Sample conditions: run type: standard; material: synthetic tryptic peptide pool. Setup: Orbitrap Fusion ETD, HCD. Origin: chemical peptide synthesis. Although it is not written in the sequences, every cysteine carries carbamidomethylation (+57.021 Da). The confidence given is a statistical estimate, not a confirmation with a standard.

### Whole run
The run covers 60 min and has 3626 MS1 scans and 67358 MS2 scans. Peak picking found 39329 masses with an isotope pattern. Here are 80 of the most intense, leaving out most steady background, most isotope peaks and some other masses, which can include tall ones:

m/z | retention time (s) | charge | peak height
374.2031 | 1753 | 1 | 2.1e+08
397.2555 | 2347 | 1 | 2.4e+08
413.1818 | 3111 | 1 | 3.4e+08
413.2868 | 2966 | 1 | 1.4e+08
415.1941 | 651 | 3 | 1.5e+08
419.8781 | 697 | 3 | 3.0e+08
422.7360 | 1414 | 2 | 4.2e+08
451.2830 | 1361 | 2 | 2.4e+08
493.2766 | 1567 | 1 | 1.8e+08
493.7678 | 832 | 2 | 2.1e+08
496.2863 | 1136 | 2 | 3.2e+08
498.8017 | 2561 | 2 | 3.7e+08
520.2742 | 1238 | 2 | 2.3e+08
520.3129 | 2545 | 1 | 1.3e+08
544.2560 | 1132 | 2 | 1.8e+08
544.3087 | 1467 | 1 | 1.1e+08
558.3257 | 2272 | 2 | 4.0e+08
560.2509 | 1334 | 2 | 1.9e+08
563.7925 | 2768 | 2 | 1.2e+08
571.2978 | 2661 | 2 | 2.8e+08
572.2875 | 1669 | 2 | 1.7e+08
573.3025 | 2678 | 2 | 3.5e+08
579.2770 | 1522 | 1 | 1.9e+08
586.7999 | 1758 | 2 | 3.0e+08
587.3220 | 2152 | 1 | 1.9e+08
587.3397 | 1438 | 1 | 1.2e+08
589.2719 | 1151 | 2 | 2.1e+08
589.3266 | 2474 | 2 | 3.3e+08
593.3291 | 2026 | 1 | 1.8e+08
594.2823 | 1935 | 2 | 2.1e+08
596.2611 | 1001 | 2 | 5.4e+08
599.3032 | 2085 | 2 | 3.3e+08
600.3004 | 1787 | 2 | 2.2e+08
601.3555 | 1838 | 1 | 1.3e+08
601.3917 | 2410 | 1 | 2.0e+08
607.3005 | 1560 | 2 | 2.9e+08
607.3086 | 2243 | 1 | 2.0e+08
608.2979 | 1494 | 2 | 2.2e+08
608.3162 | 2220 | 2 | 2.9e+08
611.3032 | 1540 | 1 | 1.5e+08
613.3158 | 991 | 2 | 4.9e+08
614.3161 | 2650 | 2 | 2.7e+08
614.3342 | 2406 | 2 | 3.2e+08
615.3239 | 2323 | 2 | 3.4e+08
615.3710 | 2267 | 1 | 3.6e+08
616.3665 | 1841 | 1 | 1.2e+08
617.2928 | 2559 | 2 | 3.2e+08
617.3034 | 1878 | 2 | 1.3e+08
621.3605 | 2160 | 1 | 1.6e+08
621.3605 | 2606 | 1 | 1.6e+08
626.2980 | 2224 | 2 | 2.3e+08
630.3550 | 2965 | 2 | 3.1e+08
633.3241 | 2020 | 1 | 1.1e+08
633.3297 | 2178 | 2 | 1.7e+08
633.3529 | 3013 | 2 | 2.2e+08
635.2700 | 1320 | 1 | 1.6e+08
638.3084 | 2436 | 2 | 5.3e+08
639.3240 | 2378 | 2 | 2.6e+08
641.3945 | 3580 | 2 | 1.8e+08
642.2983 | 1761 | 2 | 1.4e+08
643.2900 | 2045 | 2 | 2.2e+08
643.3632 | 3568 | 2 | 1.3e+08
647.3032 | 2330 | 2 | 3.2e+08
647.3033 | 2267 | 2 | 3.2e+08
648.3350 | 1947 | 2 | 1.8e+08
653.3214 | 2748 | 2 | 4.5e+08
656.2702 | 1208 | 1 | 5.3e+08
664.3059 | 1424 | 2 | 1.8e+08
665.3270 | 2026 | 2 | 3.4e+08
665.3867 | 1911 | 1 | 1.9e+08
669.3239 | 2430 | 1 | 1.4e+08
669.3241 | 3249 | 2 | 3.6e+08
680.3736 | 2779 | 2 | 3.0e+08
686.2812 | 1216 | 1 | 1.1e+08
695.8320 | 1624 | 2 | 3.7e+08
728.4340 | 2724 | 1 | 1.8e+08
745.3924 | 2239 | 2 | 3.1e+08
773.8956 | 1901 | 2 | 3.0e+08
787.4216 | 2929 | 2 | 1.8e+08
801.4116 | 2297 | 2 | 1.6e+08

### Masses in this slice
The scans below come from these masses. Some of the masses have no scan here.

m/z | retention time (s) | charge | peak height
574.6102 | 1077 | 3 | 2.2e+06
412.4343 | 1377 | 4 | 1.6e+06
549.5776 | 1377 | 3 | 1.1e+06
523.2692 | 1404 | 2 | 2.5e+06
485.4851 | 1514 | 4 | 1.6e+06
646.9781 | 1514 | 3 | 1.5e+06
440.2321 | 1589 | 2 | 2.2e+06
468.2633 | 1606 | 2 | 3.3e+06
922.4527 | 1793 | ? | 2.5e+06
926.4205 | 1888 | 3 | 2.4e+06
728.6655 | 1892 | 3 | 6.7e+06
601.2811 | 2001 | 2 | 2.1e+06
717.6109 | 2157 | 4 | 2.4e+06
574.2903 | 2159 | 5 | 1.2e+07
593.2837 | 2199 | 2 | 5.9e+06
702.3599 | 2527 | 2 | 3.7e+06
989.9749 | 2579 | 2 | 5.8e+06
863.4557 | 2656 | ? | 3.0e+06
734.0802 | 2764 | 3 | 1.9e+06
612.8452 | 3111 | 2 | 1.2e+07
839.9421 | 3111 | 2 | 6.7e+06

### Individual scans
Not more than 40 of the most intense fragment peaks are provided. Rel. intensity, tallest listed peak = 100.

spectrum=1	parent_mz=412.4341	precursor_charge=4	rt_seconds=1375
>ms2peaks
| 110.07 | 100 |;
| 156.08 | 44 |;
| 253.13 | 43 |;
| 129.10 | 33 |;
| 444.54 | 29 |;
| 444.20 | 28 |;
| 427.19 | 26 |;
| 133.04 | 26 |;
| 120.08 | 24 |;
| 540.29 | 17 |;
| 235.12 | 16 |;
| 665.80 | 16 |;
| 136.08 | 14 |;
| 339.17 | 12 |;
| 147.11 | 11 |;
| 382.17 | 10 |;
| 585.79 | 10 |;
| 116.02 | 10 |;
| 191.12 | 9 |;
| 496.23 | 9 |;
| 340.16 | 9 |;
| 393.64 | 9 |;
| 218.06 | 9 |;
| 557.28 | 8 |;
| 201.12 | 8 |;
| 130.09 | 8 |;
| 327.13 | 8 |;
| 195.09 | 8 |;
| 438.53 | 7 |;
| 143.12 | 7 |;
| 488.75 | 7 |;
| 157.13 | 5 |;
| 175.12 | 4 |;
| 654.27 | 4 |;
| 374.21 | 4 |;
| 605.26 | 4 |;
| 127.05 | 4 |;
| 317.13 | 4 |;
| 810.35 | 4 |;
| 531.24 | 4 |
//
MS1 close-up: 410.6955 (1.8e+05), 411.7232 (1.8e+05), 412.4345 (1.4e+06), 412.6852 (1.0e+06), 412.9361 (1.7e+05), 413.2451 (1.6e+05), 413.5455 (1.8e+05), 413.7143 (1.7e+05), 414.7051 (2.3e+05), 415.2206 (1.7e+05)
Candidates, best first: {"CGVCGHDLAHLSSPH": "99%"}
Peaks accounted for: 110.07 imm H, 133.04 a1, 156.08 y1, 195.09 int(GH), 201.12 int(LS), 218.06 b2, 235.12 y2-H2O, 253.13 y2, 317.13 b3, 339.17 y6++, 340.16 y3, 393.64 b7++, 427.19 y4, 444.20 y12+++, 444.54 y12+++ isotope, 488.75 y9++, 496.23 y14+++, 557.28 y10++, 585.79 y11++, 665.80 y12++

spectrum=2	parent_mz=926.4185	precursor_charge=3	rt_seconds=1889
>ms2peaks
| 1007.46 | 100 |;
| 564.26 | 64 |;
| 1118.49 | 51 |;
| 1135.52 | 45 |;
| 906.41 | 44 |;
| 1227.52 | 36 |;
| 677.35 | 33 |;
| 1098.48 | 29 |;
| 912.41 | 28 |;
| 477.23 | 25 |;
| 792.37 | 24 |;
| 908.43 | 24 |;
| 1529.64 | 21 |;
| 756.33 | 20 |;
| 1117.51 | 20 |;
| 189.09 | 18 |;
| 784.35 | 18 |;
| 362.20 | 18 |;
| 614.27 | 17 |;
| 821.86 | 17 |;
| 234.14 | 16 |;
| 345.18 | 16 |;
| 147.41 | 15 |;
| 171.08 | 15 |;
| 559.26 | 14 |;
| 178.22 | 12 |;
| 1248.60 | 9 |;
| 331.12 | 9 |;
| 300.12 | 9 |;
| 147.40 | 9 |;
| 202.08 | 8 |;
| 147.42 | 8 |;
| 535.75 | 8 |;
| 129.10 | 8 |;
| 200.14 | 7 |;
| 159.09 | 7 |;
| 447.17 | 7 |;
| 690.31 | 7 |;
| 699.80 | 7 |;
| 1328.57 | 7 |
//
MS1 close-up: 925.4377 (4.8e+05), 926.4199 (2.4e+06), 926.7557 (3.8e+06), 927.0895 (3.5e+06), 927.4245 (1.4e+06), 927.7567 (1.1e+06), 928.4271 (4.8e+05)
Candidates, best first: {"STEESLHQWETSNIQTNDISDQSK": "99%"}
Peaks accounted for: 129.10 y1-H2O, 159.09 imm W, 171.08 b2-H2O, 189.09 b2, 202.08 int(SN), 234.14 y2, 300.12 b3-H2O, 331.12 int(TND), 345.18 y3-NH3, 362.20 y3, 447.17 b4, 477.23 y4, 559.26 y10-H2O++, 564.26 y5, 614.27 b10++, 677.35 y6, 699.80 b12-NH3++, 756.33 b13-H2O++, 784.35 b7, 792.37 y7, 821.86 b14++, 906.41 y8, 912.41 b8, 1007.46 y9, 1098.48 b9, 1117.51 y10-H2O, 1118.49 y10-NH3, 1135.52 y10, 1227.52 b10, 1248.60 y11, 1328.57 b11, 1529.64 b13

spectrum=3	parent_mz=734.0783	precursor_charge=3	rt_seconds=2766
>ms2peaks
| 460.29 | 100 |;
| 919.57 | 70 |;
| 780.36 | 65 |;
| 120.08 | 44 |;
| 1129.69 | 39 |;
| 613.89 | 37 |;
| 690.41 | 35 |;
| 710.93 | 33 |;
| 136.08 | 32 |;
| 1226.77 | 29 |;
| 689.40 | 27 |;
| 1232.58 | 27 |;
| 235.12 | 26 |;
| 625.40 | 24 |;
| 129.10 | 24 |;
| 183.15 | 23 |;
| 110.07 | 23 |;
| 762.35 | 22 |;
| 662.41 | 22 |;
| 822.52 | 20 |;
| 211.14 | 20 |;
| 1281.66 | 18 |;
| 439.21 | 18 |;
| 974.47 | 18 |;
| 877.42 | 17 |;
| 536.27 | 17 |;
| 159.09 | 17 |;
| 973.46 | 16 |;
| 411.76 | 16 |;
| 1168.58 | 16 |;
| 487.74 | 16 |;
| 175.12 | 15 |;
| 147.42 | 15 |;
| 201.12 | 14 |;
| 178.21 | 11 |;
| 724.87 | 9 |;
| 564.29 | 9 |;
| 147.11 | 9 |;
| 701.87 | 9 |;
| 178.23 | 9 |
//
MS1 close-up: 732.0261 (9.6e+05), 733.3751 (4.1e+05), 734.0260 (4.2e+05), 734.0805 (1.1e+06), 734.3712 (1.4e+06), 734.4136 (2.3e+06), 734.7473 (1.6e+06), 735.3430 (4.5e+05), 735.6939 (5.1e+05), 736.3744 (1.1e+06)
Candidates, best first: {"HGLQGASEPPPPLPPLAGVLPR": "90%"}
Peaks accounted for: 110.07 imm H, 175.12 y1, 183.15 int(PL-CO), 211.14 int(PL), 411.76 y8++, 439.21 b9++, 460.29 y9++, 487.74 b10++, 536.27 b11++, 564.29 b6, 613.89 y12++, 662.41 y13++, 710.93 y14++, 762.35 b8-H2O, 780.36 b8, 822.52 y8, 877.42 b9, 919.57 y9, 974.47 b10, 1129.69 y11, 1168.58 b12, 1226.77 y12, 1281.66 b13

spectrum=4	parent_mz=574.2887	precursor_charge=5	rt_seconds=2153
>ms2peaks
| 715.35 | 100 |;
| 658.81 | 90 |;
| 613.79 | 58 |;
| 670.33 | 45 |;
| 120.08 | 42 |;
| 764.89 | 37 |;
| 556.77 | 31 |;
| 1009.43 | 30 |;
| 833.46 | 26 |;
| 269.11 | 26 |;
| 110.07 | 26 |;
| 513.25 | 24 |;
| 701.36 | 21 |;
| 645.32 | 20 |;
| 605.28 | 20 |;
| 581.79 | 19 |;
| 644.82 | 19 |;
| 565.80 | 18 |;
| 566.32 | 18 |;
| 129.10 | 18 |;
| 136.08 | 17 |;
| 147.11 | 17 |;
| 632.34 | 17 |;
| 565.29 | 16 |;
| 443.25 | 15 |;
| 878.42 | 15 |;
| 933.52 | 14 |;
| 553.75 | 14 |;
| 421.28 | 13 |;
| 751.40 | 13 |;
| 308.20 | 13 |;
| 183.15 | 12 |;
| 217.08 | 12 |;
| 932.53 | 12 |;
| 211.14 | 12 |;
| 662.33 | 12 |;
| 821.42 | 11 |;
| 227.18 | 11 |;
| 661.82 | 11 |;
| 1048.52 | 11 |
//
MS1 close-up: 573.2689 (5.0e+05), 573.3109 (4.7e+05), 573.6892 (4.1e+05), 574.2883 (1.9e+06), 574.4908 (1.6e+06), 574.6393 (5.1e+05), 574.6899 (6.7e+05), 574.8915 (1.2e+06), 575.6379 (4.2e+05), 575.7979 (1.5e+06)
Candidates, best first: {"MHEQQFAHPPLLVLNSFGPHGM(ox)HVK": "99%"}
Peaks accounted for: 110.07 imm H, 120.08 imm F, 129.10 y1-H2O, 147.11 y1, 183.15 int(PL-CO), 211.14 int(PL), 227.18 int(LL), 269.11 b2, 308.20 int(PPL), 421.28 int(PPLL), 513.25 y9++, 553.75 b9++, 556.77 y10++, 581.79 y11-CH4SO++, 605.28 y11-NH3++, 613.79 y11++, 658.81 b11++, 661.82 y12-NH3++, 662.33 y12-NH3++ isotope, 670.33 y12++, 715.35 b12++, 764.89 b13++, 1009.43 b8, 1048.52 y10-CH4SO

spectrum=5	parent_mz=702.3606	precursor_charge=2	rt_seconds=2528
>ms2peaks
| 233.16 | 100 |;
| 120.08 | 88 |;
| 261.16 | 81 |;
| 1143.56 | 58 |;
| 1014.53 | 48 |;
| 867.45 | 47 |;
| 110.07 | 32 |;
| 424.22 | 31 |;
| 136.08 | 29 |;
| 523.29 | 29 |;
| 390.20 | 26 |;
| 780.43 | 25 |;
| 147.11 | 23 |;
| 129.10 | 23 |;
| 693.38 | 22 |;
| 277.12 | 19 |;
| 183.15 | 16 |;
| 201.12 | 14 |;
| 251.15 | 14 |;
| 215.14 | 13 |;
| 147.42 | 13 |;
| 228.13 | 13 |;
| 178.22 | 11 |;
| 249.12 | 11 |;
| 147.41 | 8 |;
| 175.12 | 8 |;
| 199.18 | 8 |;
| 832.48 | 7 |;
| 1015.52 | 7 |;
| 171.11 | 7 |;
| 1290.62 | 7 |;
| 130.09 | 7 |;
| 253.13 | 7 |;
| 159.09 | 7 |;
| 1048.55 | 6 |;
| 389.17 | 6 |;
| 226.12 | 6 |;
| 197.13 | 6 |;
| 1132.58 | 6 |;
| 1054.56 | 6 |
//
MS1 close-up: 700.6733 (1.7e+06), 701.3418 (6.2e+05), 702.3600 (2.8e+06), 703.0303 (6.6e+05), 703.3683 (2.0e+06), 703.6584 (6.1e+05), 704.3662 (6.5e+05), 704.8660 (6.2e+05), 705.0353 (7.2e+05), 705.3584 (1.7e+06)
Candidates, best first: {"IFEFSSGIVYNK": "99%"}
Peaks accounted for: 120.08 imm F, 129.10 y1-H2O, 130.09 y1-NH3, 136.08 imm Y, 147.11 y1, 171.11 int(GI), 233.16 a2, 249.12 int(FE-CO), 261.16 b2, 277.12 int(FE), 390.20 b3, 424.22 y3, 523.29 y4, 693.38 y6, 780.43 y7, 867.45 y8, 1014.53 y9, 1015.52 y9 isotope, 1143.56 b10, 1290.62 y11

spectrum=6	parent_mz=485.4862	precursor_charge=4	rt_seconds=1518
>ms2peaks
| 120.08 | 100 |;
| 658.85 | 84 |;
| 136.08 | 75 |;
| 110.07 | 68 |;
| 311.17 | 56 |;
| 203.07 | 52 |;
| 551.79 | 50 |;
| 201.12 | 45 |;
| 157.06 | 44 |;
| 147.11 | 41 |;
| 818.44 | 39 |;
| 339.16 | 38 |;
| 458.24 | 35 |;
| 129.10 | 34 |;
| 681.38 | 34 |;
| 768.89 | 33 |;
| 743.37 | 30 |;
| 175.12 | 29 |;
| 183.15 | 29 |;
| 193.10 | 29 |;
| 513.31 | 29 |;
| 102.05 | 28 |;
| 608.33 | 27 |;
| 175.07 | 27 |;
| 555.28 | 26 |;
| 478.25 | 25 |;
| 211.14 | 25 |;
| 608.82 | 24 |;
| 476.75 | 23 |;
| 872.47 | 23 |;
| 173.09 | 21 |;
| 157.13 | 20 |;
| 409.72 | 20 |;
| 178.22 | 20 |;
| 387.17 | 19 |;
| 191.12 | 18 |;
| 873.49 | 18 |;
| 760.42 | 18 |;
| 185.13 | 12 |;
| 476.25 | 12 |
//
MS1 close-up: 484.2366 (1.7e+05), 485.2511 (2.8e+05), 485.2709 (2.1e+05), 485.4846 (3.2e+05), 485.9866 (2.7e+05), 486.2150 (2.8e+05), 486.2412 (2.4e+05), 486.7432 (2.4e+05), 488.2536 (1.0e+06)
Candidates, best first: {"SDEAGYTIFHHAALHNR": "99%"}
Peaks accounted for: 102.05 imm E, 110.07 imm H, 120.08 imm F, 136.08 imm Y, 157.13 int(AL-CO), 175.07 a2, 175.12 y1, 185.13 int(AL), 203.07 b2, 409.72 y7++, 478.25 y8++, 551.79 y9++, 608.33 y10++, 608.82 y10++ isotope, 658.85 y11++, 681.38 y6, 768.89 y13++, 818.44 y7

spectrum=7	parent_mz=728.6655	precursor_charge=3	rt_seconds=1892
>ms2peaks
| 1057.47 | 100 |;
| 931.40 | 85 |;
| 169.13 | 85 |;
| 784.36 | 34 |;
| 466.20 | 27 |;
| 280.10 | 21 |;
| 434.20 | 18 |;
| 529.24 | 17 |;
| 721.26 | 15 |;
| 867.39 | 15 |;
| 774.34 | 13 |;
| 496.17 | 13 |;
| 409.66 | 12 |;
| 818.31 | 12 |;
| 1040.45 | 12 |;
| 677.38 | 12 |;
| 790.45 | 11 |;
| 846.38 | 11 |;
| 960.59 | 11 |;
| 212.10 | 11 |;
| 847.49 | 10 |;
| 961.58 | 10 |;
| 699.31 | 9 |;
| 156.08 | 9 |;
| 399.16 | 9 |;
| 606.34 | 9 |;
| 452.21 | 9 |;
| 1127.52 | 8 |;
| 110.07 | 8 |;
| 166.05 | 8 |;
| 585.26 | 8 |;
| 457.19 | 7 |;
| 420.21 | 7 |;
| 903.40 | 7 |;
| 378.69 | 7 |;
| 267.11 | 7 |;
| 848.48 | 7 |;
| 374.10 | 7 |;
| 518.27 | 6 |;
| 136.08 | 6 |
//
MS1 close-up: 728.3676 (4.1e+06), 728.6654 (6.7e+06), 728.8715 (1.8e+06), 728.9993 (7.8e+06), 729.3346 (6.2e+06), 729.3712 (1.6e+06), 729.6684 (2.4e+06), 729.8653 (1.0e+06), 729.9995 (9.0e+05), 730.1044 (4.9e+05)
Candidates, best first: {"LPHSEGYM(ox)PVPNFNSVDQH": "90%"}
Peaks accounted for: 110.07 imm H, 136.08 imm Y, 156.08 y1, 212.10 int(PN), 267.11 y2-NH3, 399.16 y3, 466.20 b8++, 529.24 y9++, 585.26 y5, 699.31 y6, 784.36 b7, 846.38 y7, 867.39 b8-CH4SO, 903.40 a8, 931.40 b8, 1040.45 y9-NH3, 1057.47 y9, 1127.52 b10

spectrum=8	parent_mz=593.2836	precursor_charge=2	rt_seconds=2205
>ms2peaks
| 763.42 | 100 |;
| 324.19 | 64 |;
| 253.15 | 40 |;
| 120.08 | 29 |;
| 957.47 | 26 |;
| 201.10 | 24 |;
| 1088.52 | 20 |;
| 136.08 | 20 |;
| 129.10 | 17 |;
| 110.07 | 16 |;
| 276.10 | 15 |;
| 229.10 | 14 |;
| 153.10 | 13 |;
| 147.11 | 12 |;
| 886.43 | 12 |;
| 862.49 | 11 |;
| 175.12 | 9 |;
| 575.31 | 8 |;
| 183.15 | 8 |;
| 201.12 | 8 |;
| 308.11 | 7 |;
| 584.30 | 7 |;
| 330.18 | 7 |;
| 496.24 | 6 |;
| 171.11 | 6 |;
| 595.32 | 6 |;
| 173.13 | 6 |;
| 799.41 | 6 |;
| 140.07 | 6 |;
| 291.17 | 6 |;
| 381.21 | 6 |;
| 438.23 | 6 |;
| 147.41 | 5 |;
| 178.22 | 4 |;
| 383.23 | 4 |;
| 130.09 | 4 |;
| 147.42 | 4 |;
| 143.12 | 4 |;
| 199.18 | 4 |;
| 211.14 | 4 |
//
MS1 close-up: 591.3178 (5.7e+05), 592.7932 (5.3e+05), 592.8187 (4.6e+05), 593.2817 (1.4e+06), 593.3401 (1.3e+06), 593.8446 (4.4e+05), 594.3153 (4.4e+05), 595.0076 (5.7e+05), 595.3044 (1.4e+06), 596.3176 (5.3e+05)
Candidates, best first: {"PMASGFVDFSK": "99%"}
Peaks accounted for: 120.08 imm F, 129.10 y1-H2O, 130.09 y1-NH3, 147.11 y1, 201.10 a2, 229.10 b2, 381.21 y3, 496.24 y4, 595.32 y5, 799.41 y7, 886.43 y8, 957.47 y9, 1088.52 y10

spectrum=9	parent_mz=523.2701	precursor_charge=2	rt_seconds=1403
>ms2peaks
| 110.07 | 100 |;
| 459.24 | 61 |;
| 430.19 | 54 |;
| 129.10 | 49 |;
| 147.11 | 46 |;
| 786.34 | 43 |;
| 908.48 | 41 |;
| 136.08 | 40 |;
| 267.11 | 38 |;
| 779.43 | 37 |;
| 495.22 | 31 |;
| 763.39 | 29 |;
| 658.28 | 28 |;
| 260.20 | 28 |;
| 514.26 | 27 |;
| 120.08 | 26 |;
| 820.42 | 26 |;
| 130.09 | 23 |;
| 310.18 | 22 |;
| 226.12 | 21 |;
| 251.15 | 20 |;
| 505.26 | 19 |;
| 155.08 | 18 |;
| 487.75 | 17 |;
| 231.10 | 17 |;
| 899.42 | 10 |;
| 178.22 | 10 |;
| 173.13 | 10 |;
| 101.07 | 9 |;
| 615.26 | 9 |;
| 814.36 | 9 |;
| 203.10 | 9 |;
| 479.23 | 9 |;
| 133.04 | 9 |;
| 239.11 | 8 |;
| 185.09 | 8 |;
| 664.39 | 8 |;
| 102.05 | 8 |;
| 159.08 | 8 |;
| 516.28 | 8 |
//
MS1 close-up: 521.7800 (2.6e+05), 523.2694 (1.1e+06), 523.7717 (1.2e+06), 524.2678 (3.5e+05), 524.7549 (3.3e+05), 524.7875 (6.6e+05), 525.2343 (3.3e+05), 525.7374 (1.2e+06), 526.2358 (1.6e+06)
Candidates, best first: {"HEDLYQLK": "99%"}
Peaks accounted for: 101.07 imm Q, 102.05 imm E, 110.07 imm H, 129.10 y1-H2O, 130.09 y1-NH3, 136.08 imm Y, 147.11 y1, 239.11 a2, 260.20 y2, 267.11 b2, 495.22 b4, 514.26 precursor-H2O++, 658.28 b5, 664.39 y5, 779.43 y6, 786.34 b6, 899.42 b7, 908.48 y7

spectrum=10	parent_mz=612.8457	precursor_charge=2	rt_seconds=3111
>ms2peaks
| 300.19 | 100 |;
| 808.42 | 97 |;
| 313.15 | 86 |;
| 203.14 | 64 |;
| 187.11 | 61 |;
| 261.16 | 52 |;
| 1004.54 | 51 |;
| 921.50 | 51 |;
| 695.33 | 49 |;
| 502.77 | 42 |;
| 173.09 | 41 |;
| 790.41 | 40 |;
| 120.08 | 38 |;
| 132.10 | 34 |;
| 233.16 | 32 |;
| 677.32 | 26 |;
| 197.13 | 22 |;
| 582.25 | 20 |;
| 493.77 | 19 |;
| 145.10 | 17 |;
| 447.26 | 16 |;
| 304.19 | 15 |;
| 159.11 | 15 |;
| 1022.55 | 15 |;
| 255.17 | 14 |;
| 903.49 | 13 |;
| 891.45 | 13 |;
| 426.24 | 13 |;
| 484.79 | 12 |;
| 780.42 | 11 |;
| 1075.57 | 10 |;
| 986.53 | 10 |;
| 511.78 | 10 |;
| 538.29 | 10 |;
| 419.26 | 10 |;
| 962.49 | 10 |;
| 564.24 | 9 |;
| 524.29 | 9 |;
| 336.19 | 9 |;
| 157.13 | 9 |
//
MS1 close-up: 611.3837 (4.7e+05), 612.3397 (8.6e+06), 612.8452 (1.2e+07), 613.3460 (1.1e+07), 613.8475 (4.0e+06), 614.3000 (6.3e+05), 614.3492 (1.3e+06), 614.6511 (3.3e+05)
Candidates, best first: {"ETVHDLLLTAL": "99%"}
Peaks accounted for: 132.10 y1, 145.10 int(TA-CO), 173.09 int(TA), 203.14 y2, 304.19 y3, 502.77 b9-H2O++, 511.78 b9++, 538.29 b10-H2O++, 564.24 b5-H2O, 582.25 b5, 677.32 b6-H2O, 695.33 b6, 780.42 a7, 790.41 b7-H2O, 808.42 b7, 903.49 b8-H2O, 921.50 b8, 1004.54 b9-H2O, 1022.55 b9, 1075.57 b10-H2O

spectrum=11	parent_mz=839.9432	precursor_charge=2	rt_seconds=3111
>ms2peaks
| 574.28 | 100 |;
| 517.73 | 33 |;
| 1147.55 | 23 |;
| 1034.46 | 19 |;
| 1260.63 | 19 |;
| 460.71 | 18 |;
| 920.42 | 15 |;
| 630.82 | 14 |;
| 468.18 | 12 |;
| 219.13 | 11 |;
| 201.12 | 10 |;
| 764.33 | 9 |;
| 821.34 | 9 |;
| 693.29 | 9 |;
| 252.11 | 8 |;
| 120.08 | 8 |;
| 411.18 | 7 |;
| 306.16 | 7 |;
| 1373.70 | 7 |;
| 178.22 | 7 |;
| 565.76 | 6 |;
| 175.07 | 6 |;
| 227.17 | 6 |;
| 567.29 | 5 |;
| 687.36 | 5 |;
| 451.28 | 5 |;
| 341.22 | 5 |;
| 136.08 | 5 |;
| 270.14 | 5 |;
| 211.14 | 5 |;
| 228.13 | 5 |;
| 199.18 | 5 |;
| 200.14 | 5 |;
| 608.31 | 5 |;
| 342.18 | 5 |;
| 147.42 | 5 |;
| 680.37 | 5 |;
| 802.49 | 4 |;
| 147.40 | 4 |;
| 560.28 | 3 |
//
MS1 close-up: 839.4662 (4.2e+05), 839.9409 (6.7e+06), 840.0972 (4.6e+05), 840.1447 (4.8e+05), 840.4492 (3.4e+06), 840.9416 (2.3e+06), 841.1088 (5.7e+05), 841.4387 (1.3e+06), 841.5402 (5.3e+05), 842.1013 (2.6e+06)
Candidates, best first: {"NHSEPQAGVNLLLSSL": "99%"}
Peaks accounted for: 175.07 int(SS), 199.18 int(LL-CO), 200.14 int(NL-CO), 201.12 y2-H2O, 219.13 y2, 227.17 int(LL), 228.13 int(NL), 252.11 b2, 306.16 y3, 341.22 int(NLL), 342.18 int(AGVN), 411.18 b8++, 460.71 b9++, 468.18 b4, 517.73 b10++, 565.76 b11-NH3++, 567.29 int(PQAGVN), 574.28 b11++, 630.82 b12++, 687.36 b13++, 693.29 b6, 764.33 b7, 821.34 b8, 920.42 b9, 1034.46 b10, 1147.55 b11, 1260.63 b12, 1373.70 b13

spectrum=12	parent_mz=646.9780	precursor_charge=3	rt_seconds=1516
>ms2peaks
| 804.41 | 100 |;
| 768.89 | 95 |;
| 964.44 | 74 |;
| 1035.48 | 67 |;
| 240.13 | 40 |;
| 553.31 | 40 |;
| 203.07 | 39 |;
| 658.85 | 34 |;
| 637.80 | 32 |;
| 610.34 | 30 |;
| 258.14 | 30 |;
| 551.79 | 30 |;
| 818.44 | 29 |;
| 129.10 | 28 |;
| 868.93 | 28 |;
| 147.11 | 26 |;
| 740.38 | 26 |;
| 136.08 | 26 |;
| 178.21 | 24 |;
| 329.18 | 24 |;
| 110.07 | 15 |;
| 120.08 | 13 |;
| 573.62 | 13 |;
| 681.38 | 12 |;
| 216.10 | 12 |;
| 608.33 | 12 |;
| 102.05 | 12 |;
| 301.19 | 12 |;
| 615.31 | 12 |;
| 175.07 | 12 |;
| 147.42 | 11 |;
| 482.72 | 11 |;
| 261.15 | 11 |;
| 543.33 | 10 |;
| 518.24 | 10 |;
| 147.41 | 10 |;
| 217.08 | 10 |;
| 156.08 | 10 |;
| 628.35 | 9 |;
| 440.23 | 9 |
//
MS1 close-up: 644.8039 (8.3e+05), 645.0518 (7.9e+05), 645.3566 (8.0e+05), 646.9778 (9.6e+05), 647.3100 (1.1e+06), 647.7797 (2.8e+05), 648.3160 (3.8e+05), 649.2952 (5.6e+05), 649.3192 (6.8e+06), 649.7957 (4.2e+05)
The same neutral mass as scan 6, in a different charge state and at about the same time. The peaks in common include that scan's b2, y6, y7, y9++, y10++, y11++ and y13++.
Candidates, best first: {"SDEAGYTIFHHAALHNR": "99%"}
Peaks accounted for: 102.05 imm E, 110.07 imm H, 120.08 imm F, 136.08 imm Y, 175.07 a2, 203.07 b2, 261.15 int(IF), 551.79 y9++, 608.33 y10++, 610.34 y5, 658.85 y11++, 681.38 y6, 740.38 y12++, 768.89 y13++, 804.41 y14++, 818.44 y7, 868.93 y15++

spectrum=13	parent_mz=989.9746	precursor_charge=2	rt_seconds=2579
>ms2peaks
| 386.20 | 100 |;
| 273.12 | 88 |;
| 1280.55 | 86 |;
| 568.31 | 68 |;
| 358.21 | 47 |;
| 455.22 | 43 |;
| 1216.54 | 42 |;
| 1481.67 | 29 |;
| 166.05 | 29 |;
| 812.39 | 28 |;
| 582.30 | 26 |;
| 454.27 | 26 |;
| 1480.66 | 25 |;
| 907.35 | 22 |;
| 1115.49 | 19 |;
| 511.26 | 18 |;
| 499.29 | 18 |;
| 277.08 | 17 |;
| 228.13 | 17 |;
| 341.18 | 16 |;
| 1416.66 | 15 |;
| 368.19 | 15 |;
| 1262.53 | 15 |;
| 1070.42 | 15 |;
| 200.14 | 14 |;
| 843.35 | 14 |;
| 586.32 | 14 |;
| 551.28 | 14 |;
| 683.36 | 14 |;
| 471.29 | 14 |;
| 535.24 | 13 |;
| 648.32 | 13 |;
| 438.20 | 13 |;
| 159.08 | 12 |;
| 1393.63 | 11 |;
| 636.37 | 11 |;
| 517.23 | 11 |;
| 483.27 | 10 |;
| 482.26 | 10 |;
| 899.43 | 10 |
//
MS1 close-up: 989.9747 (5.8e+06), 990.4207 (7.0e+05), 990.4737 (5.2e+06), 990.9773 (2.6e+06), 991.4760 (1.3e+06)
Candidates, best first: {"SANLISIPIYHATESSEM(ox)": "99%"}
Peaks accounted for: 159.08 b2, 166.05 y1, 200.14 int(NL-CO), 228.13 int(NL), 273.12 b3, 277.08 y2-H2O, 358.21 a4, 368.19 b4-H2O, 386.20 b4, 471.29 a5, 482.26 b5-NH3, 499.29 b5, 511.26 int(PIYH), 568.31 b6-H2O, 582.30 int(PIYHA), 586.32 b6, 683.36 int(PIYHAT), 843.35 y8-CH4SO, 907.35 y8, 1070.42 y9, 1216.54 y11-CH4SO, 1262.53 y11-H2O, 1280.55 y11, 1393.63 y12, 1416.66 y13-CH4SO, 1480.66 y13, 1481.67 y13 isotope

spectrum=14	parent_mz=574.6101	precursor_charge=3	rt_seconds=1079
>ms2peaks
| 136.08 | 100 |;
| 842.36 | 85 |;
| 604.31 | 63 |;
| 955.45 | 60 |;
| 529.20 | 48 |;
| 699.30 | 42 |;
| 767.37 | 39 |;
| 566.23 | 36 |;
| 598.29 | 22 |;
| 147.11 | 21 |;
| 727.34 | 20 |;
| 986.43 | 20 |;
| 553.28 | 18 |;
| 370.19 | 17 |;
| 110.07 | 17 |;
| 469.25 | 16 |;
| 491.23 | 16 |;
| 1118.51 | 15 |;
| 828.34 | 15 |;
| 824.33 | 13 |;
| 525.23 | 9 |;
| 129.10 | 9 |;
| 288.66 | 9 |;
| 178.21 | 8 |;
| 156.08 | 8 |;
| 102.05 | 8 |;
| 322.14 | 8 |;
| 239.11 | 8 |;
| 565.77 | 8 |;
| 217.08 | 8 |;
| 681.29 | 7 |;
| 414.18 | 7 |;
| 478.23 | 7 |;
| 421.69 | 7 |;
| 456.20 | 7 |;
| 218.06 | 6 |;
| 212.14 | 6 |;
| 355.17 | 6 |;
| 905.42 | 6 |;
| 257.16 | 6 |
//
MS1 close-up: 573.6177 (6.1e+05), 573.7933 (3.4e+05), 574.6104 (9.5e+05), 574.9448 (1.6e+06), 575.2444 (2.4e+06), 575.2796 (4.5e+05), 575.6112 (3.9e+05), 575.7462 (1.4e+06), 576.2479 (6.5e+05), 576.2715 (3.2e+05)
Candidates, best first: {"M(ox)KTNIYLDEEGHQK": "99%"}
Peaks accounted for: 102.05 imm E, 110.07 imm H, 129.10 y1-H2O, 136.08 imm Y, 147.11 y1, 212.14 b2-CH4SO, 257.16 y2-H2O, 355.17 y6-H2O++, 421.69 y7++, 469.25 y4, 478.23 y8++, 491.23 b4, 553.28 precursor-CH4SO+++, 598.29 y5, 604.31 b5, 727.34 y6, 767.37 b6, 842.36 y7, 955.45 y8, 1118.51 y9

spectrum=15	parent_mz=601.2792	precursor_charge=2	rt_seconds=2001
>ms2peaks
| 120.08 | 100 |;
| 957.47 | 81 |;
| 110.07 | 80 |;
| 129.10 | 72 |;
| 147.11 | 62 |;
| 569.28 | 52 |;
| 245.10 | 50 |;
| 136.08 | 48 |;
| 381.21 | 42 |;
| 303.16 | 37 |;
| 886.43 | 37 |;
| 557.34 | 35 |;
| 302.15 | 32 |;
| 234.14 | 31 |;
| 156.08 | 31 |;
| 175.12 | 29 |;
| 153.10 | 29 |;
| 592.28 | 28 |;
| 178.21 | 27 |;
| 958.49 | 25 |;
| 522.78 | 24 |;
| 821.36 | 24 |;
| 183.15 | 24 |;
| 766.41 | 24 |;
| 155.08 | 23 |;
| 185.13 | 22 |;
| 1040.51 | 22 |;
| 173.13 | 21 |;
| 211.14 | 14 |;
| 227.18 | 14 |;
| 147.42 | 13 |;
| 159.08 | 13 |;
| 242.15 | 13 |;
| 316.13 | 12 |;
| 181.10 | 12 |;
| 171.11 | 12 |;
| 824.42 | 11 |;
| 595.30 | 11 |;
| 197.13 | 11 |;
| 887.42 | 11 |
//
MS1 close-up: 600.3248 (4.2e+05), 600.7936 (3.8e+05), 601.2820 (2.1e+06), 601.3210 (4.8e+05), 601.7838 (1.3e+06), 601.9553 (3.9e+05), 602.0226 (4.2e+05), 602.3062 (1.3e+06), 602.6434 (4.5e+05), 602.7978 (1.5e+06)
Compared with scan 8, the neutral mass is about 15.99 Da heavier. Recurring here: scan 8's y1, y3, y8 and y9. Shifted by that mass: that scan's b2 to 245.10.
Candidates, best first: {"PM(ox)ASGFVDFSK": "99%"}
Peaks accounted for: 120.08 imm F, 129.10 y1-H2O, 147.11 y1, 181.10 b2-CH4SO, 234.14 y2, 245.10 b2, 316.13 b3, 381.21 y3, 569.28 precursor-CH4SO++, 592.28 precursor-H2O++, 595.30 y5, 821.36 b8, 886.43 y8, 887.42 y8 isotope, 957.47 y9, 958.49 y9 isotope, 1040.51 y10-CH4SO

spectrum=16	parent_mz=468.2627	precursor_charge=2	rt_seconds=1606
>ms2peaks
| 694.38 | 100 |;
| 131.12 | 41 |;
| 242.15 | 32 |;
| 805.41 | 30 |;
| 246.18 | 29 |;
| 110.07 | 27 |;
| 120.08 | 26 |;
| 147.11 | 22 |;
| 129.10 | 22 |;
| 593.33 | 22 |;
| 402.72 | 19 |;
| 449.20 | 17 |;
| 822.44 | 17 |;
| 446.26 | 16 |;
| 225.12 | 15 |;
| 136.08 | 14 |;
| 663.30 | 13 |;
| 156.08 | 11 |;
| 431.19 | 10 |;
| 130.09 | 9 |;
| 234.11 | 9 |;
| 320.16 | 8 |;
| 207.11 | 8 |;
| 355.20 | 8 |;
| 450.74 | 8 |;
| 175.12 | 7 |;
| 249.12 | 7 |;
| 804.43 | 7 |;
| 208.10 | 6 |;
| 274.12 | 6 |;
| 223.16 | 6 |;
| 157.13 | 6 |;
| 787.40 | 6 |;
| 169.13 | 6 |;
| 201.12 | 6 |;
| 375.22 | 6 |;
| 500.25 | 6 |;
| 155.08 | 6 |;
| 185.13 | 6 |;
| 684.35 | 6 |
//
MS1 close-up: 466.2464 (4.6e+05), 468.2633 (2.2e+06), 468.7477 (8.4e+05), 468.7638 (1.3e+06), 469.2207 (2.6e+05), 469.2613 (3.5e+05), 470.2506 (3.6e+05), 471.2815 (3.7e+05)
Candidates, best first: {"LQTFAEVK": "99%"}
Peaks accounted for: 120.08 imm F, 129.10 y1-H2O, 130.09 y1-NH3, 147.11 y1, 225.12 b2-NH3, 242.15 b2, 246.18 y2, 249.12 int(TF), 320.16 int(TFA), 375.22 y3, 402.72 y7-H2O++, 446.26 y4, 449.20 int(TFAE), 593.33 y5, 694.38 y6, 804.43 y7-H2O, 805.41 y7-NH3, 822.44 y7

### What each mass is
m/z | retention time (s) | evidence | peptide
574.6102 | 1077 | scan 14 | M(ox)KTNIYLDEEGHQK
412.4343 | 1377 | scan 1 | CGVCGHDLAHLSSPH
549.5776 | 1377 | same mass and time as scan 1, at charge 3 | CGVCGHDLAHLSSPH
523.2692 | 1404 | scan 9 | HEDLYQLK
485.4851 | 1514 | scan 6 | SDEAGYTIFHHAALHNR
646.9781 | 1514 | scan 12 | SDEAGYTIFHHAALHNR
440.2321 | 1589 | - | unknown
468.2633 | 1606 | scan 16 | LQTFAEVK
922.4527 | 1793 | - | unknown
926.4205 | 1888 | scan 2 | STEESLHQWETSNIQTNDISDQSK
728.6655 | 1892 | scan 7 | LPHSEGYM(ox)PVPNFNSVDQH
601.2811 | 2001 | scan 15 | PM(ox)ASGFVDFSK
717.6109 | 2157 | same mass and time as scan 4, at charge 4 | MHEQQFAHPPLLVLNSFGPHGM(ox)HVK
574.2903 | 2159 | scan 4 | MHEQQFAHPPLLVLNSFGPHGM(ox)HVK
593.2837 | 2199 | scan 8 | PMASGFVDFSK
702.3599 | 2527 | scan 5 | IFEFSSGIVYNK
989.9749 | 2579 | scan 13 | SANLISIPIYHATESSEM(ox)
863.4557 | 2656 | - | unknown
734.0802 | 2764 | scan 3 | HGLQGASEPPPPLPPLAGVLPR
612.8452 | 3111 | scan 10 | ETVHDLLLTAL
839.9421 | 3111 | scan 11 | NHSEPQAGVNLLLSSL